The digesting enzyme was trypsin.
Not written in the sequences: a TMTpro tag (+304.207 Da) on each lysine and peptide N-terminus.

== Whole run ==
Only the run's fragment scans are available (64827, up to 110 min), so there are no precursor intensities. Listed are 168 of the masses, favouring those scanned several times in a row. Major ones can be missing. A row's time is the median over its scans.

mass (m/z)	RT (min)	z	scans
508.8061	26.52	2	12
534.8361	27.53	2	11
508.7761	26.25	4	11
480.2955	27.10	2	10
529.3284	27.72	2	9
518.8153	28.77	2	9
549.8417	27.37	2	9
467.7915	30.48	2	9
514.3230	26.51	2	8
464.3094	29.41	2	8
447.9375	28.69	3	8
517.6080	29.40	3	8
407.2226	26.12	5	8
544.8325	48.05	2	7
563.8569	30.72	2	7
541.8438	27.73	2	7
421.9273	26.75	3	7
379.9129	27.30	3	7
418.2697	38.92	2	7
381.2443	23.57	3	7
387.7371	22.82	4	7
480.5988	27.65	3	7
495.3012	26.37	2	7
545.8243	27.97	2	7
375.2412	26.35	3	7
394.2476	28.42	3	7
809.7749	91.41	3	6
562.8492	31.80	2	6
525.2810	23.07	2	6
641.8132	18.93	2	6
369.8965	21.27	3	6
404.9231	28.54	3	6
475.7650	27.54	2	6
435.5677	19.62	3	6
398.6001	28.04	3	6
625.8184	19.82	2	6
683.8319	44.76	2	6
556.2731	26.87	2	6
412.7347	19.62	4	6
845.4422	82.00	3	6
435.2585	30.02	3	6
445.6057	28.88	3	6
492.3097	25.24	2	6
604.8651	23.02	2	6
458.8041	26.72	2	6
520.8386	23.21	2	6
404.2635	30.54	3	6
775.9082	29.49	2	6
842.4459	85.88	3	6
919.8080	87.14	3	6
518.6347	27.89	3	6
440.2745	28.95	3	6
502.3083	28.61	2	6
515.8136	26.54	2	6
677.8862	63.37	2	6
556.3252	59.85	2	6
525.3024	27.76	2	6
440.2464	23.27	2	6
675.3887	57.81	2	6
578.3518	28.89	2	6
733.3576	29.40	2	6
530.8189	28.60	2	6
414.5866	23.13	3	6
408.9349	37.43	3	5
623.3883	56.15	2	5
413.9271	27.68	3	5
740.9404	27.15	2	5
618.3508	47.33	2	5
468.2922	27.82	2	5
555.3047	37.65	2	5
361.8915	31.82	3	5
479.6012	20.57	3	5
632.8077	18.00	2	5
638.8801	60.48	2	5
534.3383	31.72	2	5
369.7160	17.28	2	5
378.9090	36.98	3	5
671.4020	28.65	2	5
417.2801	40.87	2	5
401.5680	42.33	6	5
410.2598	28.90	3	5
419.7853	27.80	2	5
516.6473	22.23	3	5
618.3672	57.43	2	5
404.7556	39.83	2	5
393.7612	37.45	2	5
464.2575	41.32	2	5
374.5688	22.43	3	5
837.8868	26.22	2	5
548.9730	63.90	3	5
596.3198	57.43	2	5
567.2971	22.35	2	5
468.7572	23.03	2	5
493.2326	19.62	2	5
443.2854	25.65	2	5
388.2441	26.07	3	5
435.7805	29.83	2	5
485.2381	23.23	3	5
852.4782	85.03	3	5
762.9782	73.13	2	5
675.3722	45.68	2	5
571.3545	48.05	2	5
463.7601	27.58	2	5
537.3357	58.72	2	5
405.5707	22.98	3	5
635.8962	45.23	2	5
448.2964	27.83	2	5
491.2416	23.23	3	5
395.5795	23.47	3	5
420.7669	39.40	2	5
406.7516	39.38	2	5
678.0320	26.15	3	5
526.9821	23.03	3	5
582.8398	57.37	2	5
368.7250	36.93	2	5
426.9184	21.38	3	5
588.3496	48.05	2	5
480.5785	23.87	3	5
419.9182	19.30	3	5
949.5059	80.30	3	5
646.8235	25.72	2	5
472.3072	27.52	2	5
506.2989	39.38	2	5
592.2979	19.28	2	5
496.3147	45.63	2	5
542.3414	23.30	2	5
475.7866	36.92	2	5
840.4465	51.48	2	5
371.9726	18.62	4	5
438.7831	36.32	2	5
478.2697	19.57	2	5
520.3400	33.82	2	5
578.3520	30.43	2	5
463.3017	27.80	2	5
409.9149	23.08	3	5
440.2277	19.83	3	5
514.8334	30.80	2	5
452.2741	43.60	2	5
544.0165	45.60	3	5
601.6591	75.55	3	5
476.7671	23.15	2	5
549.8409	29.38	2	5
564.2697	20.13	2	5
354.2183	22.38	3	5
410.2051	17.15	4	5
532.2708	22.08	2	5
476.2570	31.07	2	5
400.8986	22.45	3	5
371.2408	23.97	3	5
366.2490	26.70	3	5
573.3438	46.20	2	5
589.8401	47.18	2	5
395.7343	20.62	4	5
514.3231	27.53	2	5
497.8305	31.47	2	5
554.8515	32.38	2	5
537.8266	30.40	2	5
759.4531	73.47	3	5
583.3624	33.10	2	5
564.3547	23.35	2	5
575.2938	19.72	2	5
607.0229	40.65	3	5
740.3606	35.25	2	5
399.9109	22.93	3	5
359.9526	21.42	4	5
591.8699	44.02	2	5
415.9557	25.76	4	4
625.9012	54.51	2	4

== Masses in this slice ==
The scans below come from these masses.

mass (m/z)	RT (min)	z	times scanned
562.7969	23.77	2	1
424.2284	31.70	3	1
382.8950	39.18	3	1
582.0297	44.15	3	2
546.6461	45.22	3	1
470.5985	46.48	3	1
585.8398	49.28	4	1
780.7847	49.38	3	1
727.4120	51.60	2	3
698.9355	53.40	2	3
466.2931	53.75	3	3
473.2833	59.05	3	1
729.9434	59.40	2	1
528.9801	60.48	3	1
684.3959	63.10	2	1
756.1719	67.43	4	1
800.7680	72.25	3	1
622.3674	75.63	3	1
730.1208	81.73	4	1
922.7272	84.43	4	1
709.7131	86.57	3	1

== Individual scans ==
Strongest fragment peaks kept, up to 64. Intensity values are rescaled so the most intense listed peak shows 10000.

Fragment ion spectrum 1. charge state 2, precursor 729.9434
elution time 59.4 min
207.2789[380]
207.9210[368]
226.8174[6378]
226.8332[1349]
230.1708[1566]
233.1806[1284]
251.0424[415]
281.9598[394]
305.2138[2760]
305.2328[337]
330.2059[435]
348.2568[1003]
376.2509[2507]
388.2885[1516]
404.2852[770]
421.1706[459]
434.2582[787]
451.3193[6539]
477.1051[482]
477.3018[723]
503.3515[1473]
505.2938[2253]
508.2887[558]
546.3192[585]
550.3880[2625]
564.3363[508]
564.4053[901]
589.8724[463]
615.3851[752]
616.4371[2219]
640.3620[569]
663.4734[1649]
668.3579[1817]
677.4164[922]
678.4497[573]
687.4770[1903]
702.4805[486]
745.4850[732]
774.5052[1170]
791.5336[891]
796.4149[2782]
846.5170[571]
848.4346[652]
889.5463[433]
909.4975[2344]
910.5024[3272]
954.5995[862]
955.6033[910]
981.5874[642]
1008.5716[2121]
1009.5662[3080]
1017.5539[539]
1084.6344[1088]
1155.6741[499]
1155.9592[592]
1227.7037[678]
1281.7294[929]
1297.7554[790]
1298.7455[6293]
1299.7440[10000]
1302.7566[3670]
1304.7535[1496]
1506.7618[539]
Candidates, best first:
1. AEYQLVK (prob. 0.99)
Peak assignments: whole tag = 305.2138; a1 = 348.2568; b1 = 376.2509; internal EYQ = 421.1706; y1 = 451.3193; a2 = 477.3018; b2 = 505.2938; y2 = 550.3880; a3 = 640.3620; y3 = 663.4734; b3 = 668.3579; y4-NH3 = 774.5052; y4 = 791.5336; b4 = 796.4149; b5 = 909.4975; y5 = 954.5995; y5 isotope = 955.6033; b6 = 1008.5716

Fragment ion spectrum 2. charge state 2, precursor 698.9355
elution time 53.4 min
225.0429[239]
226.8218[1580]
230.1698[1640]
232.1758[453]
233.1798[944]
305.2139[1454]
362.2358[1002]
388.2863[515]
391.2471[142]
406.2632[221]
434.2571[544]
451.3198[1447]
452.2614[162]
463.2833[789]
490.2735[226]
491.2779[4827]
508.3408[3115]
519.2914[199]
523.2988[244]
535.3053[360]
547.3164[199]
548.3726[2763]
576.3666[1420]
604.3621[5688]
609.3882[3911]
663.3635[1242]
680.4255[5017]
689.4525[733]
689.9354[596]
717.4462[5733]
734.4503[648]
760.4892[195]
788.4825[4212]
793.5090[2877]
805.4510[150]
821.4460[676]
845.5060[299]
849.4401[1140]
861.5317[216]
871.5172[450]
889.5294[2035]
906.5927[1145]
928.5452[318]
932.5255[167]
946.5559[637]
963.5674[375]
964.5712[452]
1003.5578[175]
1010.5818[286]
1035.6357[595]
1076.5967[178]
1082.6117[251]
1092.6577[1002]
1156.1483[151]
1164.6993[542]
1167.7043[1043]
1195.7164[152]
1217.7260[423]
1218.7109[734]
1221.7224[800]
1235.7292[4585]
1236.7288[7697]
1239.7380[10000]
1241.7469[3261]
Candidates, best first:
1. GEIIATGK (prob. 0.99)
Peak assignments: whole tag = 305.2139; b1 = 362.2358; y1 = 451.3198; a2 = 463.2833; b2 = 491.2779; y2 = 508.3408; a3 = 576.3666; b3 = 604.3621; y3 = 609.3882; y4 = 680.4255; a4 = 689.4525; precursor-H2O++ = 689.9354; b4 = 717.4462; a5 = 760.4892; b5 = 788.4825; y5 = 793.5090; a6 = 861.5317; b6-H2O = 871.5172; b6 = 889.5294; y6 = 906.5927; b7-H2O = 928.5452; b7 = 946.5559; y7 = 1035.6357

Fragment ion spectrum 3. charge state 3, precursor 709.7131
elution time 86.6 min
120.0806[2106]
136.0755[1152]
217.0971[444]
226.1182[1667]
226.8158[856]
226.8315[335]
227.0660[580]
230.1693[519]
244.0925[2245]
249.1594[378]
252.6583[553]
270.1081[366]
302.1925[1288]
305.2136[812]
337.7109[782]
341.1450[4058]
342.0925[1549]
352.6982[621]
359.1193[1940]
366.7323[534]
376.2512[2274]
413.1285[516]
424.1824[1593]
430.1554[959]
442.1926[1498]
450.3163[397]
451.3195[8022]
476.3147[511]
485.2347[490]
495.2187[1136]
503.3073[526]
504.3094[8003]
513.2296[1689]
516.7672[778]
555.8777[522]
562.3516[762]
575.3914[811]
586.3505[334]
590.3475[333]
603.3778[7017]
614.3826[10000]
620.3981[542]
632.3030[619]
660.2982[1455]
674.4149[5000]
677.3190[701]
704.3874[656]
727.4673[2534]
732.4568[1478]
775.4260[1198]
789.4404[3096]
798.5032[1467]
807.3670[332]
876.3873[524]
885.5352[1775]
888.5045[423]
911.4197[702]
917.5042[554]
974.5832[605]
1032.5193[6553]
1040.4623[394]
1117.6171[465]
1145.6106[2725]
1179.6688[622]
Candidates, best first:
1. SGIIGLELESFSSAEAGR (prob. 0.90)
Peak assignments: Imm-F = 120.0806; whole tag = 305.2136; b3 = 562.3516; y7-NH3 = 660.2982; y7 = 677.3190; b5 = 732.4568; y8-NH3 = 807.3670; y9 = 911.4197; b7 = 974.5832; y10 = 1040.4623
Probable co-eluting peptide: AQVADQDIPQDTAFFSALYK/4 at m/z 709.88, with y1 = 451.3195; b2 = 504.3094; b3 = 603.3778; y2 = 614.3826; b4 = 674.4149; y3 = 727.4673; b5 = 789.4404; y4 = 798.5032; y5 = 885.5352; b6 = 917.5042; b8 = 1145.6106; y7 = 1179.6688

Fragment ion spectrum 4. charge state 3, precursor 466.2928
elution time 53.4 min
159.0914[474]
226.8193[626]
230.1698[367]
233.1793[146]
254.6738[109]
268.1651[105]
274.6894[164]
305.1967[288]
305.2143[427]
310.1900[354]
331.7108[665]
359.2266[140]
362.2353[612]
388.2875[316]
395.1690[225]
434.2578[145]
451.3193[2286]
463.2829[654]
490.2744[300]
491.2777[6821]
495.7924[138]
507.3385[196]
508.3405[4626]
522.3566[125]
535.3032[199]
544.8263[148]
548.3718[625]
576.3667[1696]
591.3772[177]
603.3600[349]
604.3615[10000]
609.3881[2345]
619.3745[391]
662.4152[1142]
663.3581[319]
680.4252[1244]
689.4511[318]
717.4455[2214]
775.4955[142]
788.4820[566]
The same neutral mass as scan 2, in a different charge state and at about the same time. The peaks in common include that scan's b2, b3, b4, b5, y1, y2, y3 and y4.
Candidates, best first:
1. GEIIATGK (prob. 0.99)
Peak assignments: y2++ = 254.6738; y3++ = 305.1967; whole tag = 305.2143; y4-H2O++ = 331.7108; b1 = 362.2353; y1 = 451.3193; a2 = 463.2829; b2 = 491.2777; y2 = 508.3405; a3 = 576.3667; y3-H2O = 591.3772; b3 = 604.3615; y3 = 609.3881; y4-H2O = 662.4152; y4 = 680.4252; a4 = 689.4511; b4 = 717.4455; y5-H2O = 775.4955; b5 = 788.4820

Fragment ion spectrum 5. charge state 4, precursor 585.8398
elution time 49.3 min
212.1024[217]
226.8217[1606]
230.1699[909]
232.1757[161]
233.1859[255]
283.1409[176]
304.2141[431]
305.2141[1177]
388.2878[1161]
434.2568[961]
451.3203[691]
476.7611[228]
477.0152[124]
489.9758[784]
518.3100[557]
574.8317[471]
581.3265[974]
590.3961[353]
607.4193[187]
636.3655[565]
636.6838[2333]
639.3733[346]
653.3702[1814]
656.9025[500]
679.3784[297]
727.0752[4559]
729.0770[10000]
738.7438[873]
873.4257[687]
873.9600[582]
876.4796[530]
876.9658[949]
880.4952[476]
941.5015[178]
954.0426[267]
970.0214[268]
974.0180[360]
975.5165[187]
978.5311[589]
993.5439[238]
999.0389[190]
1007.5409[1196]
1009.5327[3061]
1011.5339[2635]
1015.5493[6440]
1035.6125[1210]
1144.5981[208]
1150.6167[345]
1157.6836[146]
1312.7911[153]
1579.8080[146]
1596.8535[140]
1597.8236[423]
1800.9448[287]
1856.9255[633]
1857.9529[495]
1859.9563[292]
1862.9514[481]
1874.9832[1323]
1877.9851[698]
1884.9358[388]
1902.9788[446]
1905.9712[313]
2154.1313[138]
Candidates, best first:
1. EFYEKPTTERK (prob. 0.99)
Peak assignments: y2++ = 304.2141; whole tag = 305.2141; b1 = 434.2568; y1 = 451.3203; y7+++ = 489.9758; y6++ = 518.3100; b2 = 581.3265; y2-NH3 = 590.3961; y2 = 607.4193; y10+++ = 636.3655; b5++ = 653.3702; b4 = 873.4257; y10++ = 954.0426; y6 = 1035.6125

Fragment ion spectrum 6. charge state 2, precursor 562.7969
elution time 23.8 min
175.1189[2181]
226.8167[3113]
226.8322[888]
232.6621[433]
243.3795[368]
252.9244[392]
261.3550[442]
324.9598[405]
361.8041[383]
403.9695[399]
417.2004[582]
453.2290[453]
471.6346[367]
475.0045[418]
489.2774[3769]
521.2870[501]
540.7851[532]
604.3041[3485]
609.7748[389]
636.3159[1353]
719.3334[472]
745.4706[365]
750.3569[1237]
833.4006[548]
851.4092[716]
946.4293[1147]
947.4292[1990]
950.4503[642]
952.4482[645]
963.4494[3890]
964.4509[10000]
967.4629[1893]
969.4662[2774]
Candidates, best first:
1. TDDNTVR (prob. 0.99)
Peak assignments: y1 = 175.1189; y4 = 489.2774; b2 = 521.2870; y5 = 604.3041; b3 = 636.3159; y6 = 719.3334; b4 = 750.3569; b5-H2O = 833.4006; b5 = 851.4092

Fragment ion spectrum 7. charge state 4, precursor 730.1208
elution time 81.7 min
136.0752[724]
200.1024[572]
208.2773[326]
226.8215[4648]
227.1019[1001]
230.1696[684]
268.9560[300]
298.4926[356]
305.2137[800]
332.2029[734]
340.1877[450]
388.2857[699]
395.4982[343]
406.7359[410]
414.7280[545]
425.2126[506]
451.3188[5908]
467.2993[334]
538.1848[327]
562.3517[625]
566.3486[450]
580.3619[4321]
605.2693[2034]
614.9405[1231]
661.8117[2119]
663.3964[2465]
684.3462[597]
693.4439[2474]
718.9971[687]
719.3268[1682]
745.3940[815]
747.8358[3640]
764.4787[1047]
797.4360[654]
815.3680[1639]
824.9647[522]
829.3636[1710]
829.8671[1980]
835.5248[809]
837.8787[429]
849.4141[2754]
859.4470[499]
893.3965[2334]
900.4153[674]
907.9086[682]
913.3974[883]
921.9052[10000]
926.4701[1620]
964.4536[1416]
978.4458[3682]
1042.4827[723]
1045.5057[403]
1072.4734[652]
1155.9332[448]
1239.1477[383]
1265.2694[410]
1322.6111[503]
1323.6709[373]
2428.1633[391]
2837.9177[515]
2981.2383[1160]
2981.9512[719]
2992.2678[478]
Candidates, best first: no reliable match

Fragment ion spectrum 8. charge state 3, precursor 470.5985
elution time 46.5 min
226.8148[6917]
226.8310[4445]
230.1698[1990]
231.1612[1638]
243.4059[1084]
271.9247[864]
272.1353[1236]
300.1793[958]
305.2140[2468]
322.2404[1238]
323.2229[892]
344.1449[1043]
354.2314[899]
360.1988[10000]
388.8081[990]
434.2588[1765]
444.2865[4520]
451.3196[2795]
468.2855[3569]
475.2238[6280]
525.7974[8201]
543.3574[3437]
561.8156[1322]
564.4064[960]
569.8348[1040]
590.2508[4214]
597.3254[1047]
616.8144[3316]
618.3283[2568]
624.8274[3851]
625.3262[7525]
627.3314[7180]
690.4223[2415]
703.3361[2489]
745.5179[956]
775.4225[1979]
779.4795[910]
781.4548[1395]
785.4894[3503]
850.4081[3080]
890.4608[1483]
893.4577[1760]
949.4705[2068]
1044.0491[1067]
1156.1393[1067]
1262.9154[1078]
Candidates, best first:
1. RVFLDDANR (prob. 0.99)
Peak assignments: b1++ = 231.1612; y2-NH3 = 272.1353; whole tag = 305.2140; internal LDD = 344.1449; b3++ = 354.2314; y3 = 360.1988; b5++ = 468.2855; y4 = 475.2238; b6++ = 525.7974; b2-NH3 = 543.3574; y5 = 590.2508; b3-NH3 = 690.4223; y6 = 703.3361; y7 = 850.4081; y8 = 949.4705

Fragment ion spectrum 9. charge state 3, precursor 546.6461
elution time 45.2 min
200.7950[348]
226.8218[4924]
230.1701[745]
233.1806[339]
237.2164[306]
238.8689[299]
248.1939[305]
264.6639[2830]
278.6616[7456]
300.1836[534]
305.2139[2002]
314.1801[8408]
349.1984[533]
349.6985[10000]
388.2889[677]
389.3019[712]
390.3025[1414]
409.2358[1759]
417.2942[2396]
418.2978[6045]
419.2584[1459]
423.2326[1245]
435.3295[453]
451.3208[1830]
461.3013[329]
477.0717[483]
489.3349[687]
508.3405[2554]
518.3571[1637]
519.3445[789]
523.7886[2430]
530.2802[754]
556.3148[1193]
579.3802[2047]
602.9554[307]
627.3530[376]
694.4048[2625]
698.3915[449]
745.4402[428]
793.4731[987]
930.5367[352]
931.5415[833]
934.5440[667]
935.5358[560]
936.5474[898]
Candidates, best first:
1. GGHAAFVDAGK (prob. 0.99)
Peak assignments: b3++ = 278.6616; whole tag = 305.2139; b4++ = 314.1801; b5++ = 349.6985; b2 = 419.2584; b6++ = 423.2326; y1 = 451.3208; y2 = 508.3405; b8++ = 530.2802; b3 = 556.3148; y3 = 579.3802; b4 = 627.3530; y4 = 694.4048; b5 = 698.3915; y5 = 793.4731

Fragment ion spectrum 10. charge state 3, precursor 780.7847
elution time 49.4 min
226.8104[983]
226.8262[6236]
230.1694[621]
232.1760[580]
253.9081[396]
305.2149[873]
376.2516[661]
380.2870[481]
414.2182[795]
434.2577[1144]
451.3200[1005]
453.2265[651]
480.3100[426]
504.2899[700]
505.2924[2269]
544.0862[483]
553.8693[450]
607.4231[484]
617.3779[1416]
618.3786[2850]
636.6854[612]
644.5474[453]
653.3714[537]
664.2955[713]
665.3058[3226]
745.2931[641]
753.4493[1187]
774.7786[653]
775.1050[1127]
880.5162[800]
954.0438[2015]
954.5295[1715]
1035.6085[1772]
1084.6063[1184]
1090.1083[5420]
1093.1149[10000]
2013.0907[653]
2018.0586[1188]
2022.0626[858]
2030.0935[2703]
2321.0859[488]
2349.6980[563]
Same neutral mass as scan 5, in a different charge state and at about the same time. The peaks in common include scan 5's b1, b5++, y1, y2, y6 and y10++.
Candidates, best first:
1. EFYEKPTTERK (prob. 0.99)
Peak assignments: whole tag = 305.2149; b1 = 434.2577; y1 = 451.3200; y2 = 607.4231; b5++ = 653.3714; precursor-H2O+++ = 774.7786; precursor-NH3+++ = 775.1050; y9++ = 880.5162; y10++ = 954.0438; y6 = 1035.6085

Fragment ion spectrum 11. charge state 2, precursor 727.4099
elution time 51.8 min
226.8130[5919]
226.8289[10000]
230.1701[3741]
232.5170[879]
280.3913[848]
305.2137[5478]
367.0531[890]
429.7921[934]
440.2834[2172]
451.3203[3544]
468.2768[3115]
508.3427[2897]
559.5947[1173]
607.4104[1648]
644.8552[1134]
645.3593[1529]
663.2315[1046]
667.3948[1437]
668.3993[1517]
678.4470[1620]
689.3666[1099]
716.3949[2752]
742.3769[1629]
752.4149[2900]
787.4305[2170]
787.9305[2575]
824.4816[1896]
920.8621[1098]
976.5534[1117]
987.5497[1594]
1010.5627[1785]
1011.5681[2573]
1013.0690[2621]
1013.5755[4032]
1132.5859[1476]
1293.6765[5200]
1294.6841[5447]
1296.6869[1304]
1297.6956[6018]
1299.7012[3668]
Candidates, best first: unidentified

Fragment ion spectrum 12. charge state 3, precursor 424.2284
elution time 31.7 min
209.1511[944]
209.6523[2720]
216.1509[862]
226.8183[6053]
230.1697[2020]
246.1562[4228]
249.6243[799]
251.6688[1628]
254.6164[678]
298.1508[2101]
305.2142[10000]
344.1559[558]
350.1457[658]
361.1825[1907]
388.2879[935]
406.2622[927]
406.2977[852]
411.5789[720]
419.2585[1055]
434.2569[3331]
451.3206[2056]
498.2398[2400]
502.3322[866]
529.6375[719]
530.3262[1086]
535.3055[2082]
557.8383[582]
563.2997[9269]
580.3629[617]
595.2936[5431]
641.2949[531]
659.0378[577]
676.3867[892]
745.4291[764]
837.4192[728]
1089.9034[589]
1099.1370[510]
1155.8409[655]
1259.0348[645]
Candidates, best first:
1. EQ[Deamidated]IPHDAR (prob. 0.99)
Peak assignments: y2 = 246.1562; y4++ = 249.6243; y5++ = 298.1508; whole tag = 305.2142; y3-NH3 = 344.1559; internal PHD = 350.1457; y3 = 361.1825; a1 = 406.2622; b1 = 434.2569; y4 = 498.2398; a2 = 535.3055; b2 = 563.2997; y5 = 595.2936; b3 = 676.3867; y7 = 837.4192

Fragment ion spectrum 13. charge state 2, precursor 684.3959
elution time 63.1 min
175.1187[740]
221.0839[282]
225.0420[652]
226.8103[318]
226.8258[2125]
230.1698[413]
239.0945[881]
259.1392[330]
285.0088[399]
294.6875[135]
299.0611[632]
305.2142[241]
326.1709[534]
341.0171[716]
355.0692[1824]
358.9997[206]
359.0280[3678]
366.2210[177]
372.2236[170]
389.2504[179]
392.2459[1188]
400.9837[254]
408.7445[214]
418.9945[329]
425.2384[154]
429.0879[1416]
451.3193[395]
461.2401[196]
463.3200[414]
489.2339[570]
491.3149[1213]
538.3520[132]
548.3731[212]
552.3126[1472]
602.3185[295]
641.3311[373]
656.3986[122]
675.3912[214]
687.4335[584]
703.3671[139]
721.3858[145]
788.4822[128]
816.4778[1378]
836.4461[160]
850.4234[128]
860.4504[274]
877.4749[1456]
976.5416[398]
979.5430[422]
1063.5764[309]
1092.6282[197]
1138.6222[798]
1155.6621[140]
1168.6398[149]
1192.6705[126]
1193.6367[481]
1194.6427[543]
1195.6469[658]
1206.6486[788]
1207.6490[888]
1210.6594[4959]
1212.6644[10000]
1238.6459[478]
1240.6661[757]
Candidates, best first:
1. SVPVEYLTR (prob. 0.99)
Peak assignments: y1 = 175.1187; y2-NH3 = 259.1392; whole tag = 305.2142; internal PVE = 326.1709; y3-NH3 = 372.2236; y3 = 389.2504; b1 = 392.2459; internal VPVE = 425.2384; a2 = 463.3200; internal PVEY = 489.2339; b2 = 491.3149; y4 = 552.3126; internal PVEYL = 602.3185; precursor-H2O++ = 675.3912; b4 = 687.4335; internal PVEYLT = 703.3671; a5 = 788.4822; b5 = 816.4778; y7-NH3 = 860.4504; y7 = 877.4749; y8 = 976.5416; b6 = 979.5430; b7 = 1092.6282

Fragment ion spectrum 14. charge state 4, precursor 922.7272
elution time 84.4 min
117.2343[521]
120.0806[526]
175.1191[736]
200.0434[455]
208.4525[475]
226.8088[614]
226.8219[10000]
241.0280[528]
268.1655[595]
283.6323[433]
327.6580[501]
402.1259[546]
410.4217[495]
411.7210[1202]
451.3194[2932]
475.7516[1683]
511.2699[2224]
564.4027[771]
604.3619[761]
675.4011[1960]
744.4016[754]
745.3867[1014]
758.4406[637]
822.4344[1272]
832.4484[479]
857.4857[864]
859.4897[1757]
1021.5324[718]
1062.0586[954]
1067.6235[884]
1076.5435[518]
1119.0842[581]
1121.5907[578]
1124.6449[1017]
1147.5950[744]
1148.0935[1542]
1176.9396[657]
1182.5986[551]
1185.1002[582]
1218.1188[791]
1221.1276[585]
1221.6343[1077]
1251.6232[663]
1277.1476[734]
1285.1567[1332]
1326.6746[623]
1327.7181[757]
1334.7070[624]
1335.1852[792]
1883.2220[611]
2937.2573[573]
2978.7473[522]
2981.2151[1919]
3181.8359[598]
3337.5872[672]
Candidates, best first:
1. LGEAM[Oxidation]QAVQFGNPAERNDIAMGPLINAAALER (prob. 0.90)
Peak assignments: Imm-F = 120.0806; y1 = 175.1191; b3 = 604.3619; b4 = 675.4011; y7 = 744.4016; b5-CH4SO = 758.4406; b5 = 822.4344; y8 = 857.4857; b7 = 1021.5324; y10 = 1067.6235; y11 = 1124.6449

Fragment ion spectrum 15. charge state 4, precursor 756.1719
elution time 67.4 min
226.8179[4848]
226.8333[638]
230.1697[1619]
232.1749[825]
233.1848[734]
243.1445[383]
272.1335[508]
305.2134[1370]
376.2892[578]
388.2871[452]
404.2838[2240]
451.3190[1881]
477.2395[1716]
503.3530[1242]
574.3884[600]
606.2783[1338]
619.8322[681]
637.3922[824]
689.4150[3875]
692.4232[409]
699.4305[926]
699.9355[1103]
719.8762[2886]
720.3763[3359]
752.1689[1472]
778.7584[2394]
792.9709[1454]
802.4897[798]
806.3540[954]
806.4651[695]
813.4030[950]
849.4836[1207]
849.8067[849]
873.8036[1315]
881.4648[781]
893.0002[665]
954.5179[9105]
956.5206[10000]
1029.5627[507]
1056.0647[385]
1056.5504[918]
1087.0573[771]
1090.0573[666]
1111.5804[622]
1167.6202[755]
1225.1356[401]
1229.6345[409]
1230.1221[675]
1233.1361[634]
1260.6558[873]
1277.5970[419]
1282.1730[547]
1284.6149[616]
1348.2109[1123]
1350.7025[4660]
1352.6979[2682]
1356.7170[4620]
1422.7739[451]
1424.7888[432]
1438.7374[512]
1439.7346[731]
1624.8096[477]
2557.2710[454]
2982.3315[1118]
Candidates, best first:
1. VVADLYKADAEKAEETSNR (prob. 0.99)
Peak assignments: y2-NH3 = 272.1335; whole tag = 305.2134; a1 = 376.2892; b1 = 404.2838; y4 = 477.2395; b2 = 503.3530; b3 = 574.3884; y5 = 606.2783; y8++ = 619.8322; b4 = 689.4150; b7++ = 699.4305; b7++ isotope = 699.9355; y10++ = 719.8762; y10++ isotope = 720.3763; b5 = 802.4897; y7 = 806.3540; y9-NH3 = 1350.7025; y10 = 1438.7374; y10 isotope = 1439.7346; y12 = 1624.8096

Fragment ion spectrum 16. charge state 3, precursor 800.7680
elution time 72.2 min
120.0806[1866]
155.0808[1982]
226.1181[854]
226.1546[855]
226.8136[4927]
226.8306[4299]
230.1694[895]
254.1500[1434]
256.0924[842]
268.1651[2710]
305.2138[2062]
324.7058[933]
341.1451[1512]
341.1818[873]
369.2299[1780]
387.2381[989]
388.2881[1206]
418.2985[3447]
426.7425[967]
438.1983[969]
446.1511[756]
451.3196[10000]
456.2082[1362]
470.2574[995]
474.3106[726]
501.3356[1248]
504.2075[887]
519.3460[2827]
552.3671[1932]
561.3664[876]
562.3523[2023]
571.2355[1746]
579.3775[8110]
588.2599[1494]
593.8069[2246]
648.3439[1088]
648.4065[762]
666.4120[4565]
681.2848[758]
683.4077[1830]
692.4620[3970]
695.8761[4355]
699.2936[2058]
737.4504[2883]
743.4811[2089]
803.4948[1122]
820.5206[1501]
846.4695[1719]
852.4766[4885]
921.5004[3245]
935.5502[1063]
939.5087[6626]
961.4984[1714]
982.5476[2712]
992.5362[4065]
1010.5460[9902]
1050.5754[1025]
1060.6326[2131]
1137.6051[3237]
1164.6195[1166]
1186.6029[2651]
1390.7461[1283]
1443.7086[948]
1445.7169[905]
Candidates, best first:
1. LTFADSAPGVSDDQLQK (prob. 0.99)
Peak assignments: Imm-F = 120.0806; internal PG = 155.0808; internal APG = 226.1181; internal PGV = 254.1500; whole tag = 305.2138; internal PGVS = 341.1818; b1 = 418.2985; internal SDDQ = 446.1511; y1 = 451.3196; internal PGVSD = 456.2082; b2-H2O = 501.3356; b2 = 519.3460; y2-H2O = 561.3664; y2-NH3 = 562.3523; internal PGVSDD = 571.2355; y2 = 579.3775; b3-H2O = 648.4065; b3 = 666.4120; y3 = 692.4620; y10++ = 695.8761; b4 = 737.4504; y4-NH3 = 803.4948; y4 = 820.5206; b5 = 852.4766; b6-H2O = 921.5004; y5 = 935.5502; b6 = 939.5087; a7 = 982.5476; b7-H2O = 992.5362; b7 = 1010.5460; y6 = 1050.5754; y7 = 1137.6051; b9 = 1164.6195; y10 = 1390.7461

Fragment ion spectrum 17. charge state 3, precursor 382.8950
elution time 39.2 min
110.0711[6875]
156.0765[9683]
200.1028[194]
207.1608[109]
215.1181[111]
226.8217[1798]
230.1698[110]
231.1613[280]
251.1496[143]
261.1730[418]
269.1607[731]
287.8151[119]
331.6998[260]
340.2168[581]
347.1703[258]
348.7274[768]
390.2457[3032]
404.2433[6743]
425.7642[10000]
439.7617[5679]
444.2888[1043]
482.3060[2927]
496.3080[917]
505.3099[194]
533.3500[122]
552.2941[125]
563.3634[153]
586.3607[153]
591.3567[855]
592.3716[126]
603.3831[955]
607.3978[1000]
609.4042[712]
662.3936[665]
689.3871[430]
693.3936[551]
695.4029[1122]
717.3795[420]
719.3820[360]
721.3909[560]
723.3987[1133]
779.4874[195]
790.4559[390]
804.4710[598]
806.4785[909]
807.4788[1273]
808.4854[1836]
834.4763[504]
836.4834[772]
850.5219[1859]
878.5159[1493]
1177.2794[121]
Candidates, best first:
1. RFAQAIH (prob. 0.98)
Peak assignments: Imm-H = 110.0711; y1 = 156.0765; internal AQ = 200.1028; b1++ = 231.1613; y2-H2O = 251.1496; y2 = 269.1607; b3-NH3++ = 331.6998; b3++ = 340.2168; internal FAQ = 347.1703; b4++ = 404.2433; b5++ = 439.7617; b6++ = 496.3080; b2-NH3 = 591.3567; b3-NH3 = 662.3936; a4 = 779.4874; b4-NH3 = 790.4559; b4 = 807.4788; a5 = 850.5219; b5 = 878.5159

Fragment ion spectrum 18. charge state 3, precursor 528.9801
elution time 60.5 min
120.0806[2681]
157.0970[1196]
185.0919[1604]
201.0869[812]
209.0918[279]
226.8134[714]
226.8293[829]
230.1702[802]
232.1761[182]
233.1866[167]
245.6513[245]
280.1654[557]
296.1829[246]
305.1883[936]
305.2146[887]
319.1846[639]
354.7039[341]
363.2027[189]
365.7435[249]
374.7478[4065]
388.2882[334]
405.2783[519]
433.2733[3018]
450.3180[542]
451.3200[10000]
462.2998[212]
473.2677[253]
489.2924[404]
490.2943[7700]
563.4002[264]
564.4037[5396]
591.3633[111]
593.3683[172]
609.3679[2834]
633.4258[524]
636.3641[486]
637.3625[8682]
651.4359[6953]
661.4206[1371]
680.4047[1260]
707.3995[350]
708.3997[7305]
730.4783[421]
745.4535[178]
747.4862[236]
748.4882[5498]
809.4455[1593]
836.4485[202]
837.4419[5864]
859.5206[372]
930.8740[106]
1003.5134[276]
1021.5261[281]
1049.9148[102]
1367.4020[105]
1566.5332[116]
Candidates, best first:
1. QGFAEPSLK (prob. 0.99)
Peak assignments: Imm-F = 120.0806; internal PS-CO = 157.0970; internal PS = 185.0919; internal AE = 201.0869; whole tag = 305.2146; y4-H2O++ = 365.7435; y4++ = 374.7478; a1 = 405.2783; b1 = 433.2733; y1 = 451.3200; a2 = 462.2998; b2-NH3 = 473.2677; b2 = 490.2943; y2 = 564.4037; a3 = 609.3679; y3-H2O = 633.4258; b3 = 637.3625; y3 = 651.4359; a4 = 680.4047; b4 = 708.3997; y4-H2O = 730.4783; y4 = 748.4882; a5 = 809.4455; b5 = 837.4419; y5-H2O = 859.5206; b7-H2O = 1003.5134; b7 = 1021.5261

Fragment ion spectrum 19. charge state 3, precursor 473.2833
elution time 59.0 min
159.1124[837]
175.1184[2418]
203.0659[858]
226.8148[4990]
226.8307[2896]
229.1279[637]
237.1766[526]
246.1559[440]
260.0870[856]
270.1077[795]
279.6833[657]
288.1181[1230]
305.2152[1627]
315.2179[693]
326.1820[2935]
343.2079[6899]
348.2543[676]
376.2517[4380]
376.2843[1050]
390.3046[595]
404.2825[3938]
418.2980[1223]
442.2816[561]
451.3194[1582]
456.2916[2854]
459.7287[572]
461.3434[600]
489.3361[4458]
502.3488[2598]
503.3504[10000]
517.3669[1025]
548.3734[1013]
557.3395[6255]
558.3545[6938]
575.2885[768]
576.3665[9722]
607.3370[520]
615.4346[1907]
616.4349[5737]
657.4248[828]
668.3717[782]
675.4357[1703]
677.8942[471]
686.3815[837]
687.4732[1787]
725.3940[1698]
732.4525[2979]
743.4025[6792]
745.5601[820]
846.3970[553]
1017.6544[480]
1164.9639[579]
Candidates, best first:
1. ALSVGETLPAR (prob. 0.99)
Peak assignments: y1 = 175.1184; y2-NH3 = 229.1279; y2 = 246.1559; internal GET-H2O = 270.1077; internal GET = 288.1181; whole tag = 305.2152; y3-NH3 = 326.1820; y3 = 343.2079; a1 = 348.2543; b1 = 376.2517; y4 = 456.2916; a2 = 461.3434; b2 = 489.3361; a3 = 548.3734; y5 = 557.3395; b3-H2O = 558.3545; b3 = 576.3665; b4-H2O = 657.4248; y6-H2O = 668.3717; b4 = 675.4357; y6 = 686.3815; y7-H2O = 725.3940; b5 = 732.4525; y7 = 743.4025

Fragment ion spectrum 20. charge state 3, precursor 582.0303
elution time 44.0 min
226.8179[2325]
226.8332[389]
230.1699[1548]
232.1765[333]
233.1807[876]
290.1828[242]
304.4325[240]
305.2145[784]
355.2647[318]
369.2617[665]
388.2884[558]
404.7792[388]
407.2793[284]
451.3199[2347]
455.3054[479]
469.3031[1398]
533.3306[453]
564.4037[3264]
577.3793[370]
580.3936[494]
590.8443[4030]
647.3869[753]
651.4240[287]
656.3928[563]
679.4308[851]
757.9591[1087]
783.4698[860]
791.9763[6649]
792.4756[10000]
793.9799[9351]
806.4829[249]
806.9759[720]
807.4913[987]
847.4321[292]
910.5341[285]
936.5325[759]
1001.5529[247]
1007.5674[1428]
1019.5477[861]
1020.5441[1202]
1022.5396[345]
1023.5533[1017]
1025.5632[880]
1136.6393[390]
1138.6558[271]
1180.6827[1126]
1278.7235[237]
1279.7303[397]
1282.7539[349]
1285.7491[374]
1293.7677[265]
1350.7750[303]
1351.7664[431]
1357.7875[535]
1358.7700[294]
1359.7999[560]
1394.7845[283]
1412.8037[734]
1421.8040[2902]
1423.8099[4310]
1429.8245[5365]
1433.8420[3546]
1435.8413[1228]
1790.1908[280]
Candidates, best first:
1. KAEQDLK (prob. 0.99)
Peak assignments: whole tag = 305.2145; b1++ = 369.2617; b2++ = 404.7792; y1 = 451.3199; b3++ = 469.3031; b4++ = 533.3306; y2 = 564.4037; b5++ = 590.8443; b6++ = 647.3869; y3 = 679.4308; y4 = 807.4913; y5 = 936.5325; y6 = 1007.5674; b5 = 1180.6827; b6 = 1293.7677

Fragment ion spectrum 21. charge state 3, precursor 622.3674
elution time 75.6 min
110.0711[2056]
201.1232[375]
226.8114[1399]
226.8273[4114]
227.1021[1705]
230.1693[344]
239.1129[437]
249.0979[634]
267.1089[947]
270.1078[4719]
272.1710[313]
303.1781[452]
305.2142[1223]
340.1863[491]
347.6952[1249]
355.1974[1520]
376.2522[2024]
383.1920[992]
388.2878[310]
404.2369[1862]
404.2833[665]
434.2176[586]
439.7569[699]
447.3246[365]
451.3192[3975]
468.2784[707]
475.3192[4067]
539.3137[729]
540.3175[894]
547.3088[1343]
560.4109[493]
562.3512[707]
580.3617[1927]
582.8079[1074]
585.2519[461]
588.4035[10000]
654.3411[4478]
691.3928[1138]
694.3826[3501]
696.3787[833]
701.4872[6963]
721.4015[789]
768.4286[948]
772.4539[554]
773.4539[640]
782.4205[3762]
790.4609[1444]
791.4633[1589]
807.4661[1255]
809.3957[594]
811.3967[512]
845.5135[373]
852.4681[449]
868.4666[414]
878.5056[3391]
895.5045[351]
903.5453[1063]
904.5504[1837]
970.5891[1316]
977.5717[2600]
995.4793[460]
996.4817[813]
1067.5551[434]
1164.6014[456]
Candidates, best first:
1. AVLLPGDLSDEK (prob. 0.99)
Peak assignments: internal PGD = 270.1078; whole tag = 305.2142; b1 = 376.2522; internal LPGD = 383.1920; a2 = 447.3246; y1 = 451.3192; b2 = 475.3192; a3 = 560.4109; y2-H2O = 562.3512; y2 = 580.3617; y8++ = 582.8079; internal PGDLSD = 585.2519; b3 = 588.4035; b4 = 701.4872; y4 = 782.4205; y5 = 895.5045; b7 = 970.5891; y7 = 1067.5551; y8 = 1164.6014
Probable co-eluting peptide: YADITGQDFLMQR/3 at m/z 621.32, with y2 = 303.1781; y3 = 434.2176; b2 = 539.3137; b3 = 654.3411; y6 = 809.3957; b5 = 868.4666

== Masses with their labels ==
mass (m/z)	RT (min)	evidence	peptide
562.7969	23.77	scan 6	TDDNTVR
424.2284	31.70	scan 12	EQ[Deamidated]IPHDAR
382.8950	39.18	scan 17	RFAQAIH
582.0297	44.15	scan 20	KAEQDLK
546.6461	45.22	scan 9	GGHAAFVDAGK
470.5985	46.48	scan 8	RVFLDDANR
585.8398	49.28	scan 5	EFYEKPTTERK
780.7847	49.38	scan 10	EFYEKPTTERK
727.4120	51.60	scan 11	unknown
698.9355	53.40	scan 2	GEIIATGK
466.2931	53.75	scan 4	GEIIATGK
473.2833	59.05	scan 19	ALSVGETLPAR
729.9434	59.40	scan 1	AEYQLVK
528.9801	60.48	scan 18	QGFAEPSLK
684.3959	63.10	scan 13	SVPVEYLTR
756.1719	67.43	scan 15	VVADLYKADAEKAEETSNR
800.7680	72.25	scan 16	LTFADSAPGVSDDQLQK
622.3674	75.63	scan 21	AVLLPGDLSDEK
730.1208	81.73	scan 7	unknown
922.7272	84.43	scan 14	LGEAM[Oxidation]QAVQFGNPAERNDIAMGPLINAAALER
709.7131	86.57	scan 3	SGIIGLELESFSSAEAGR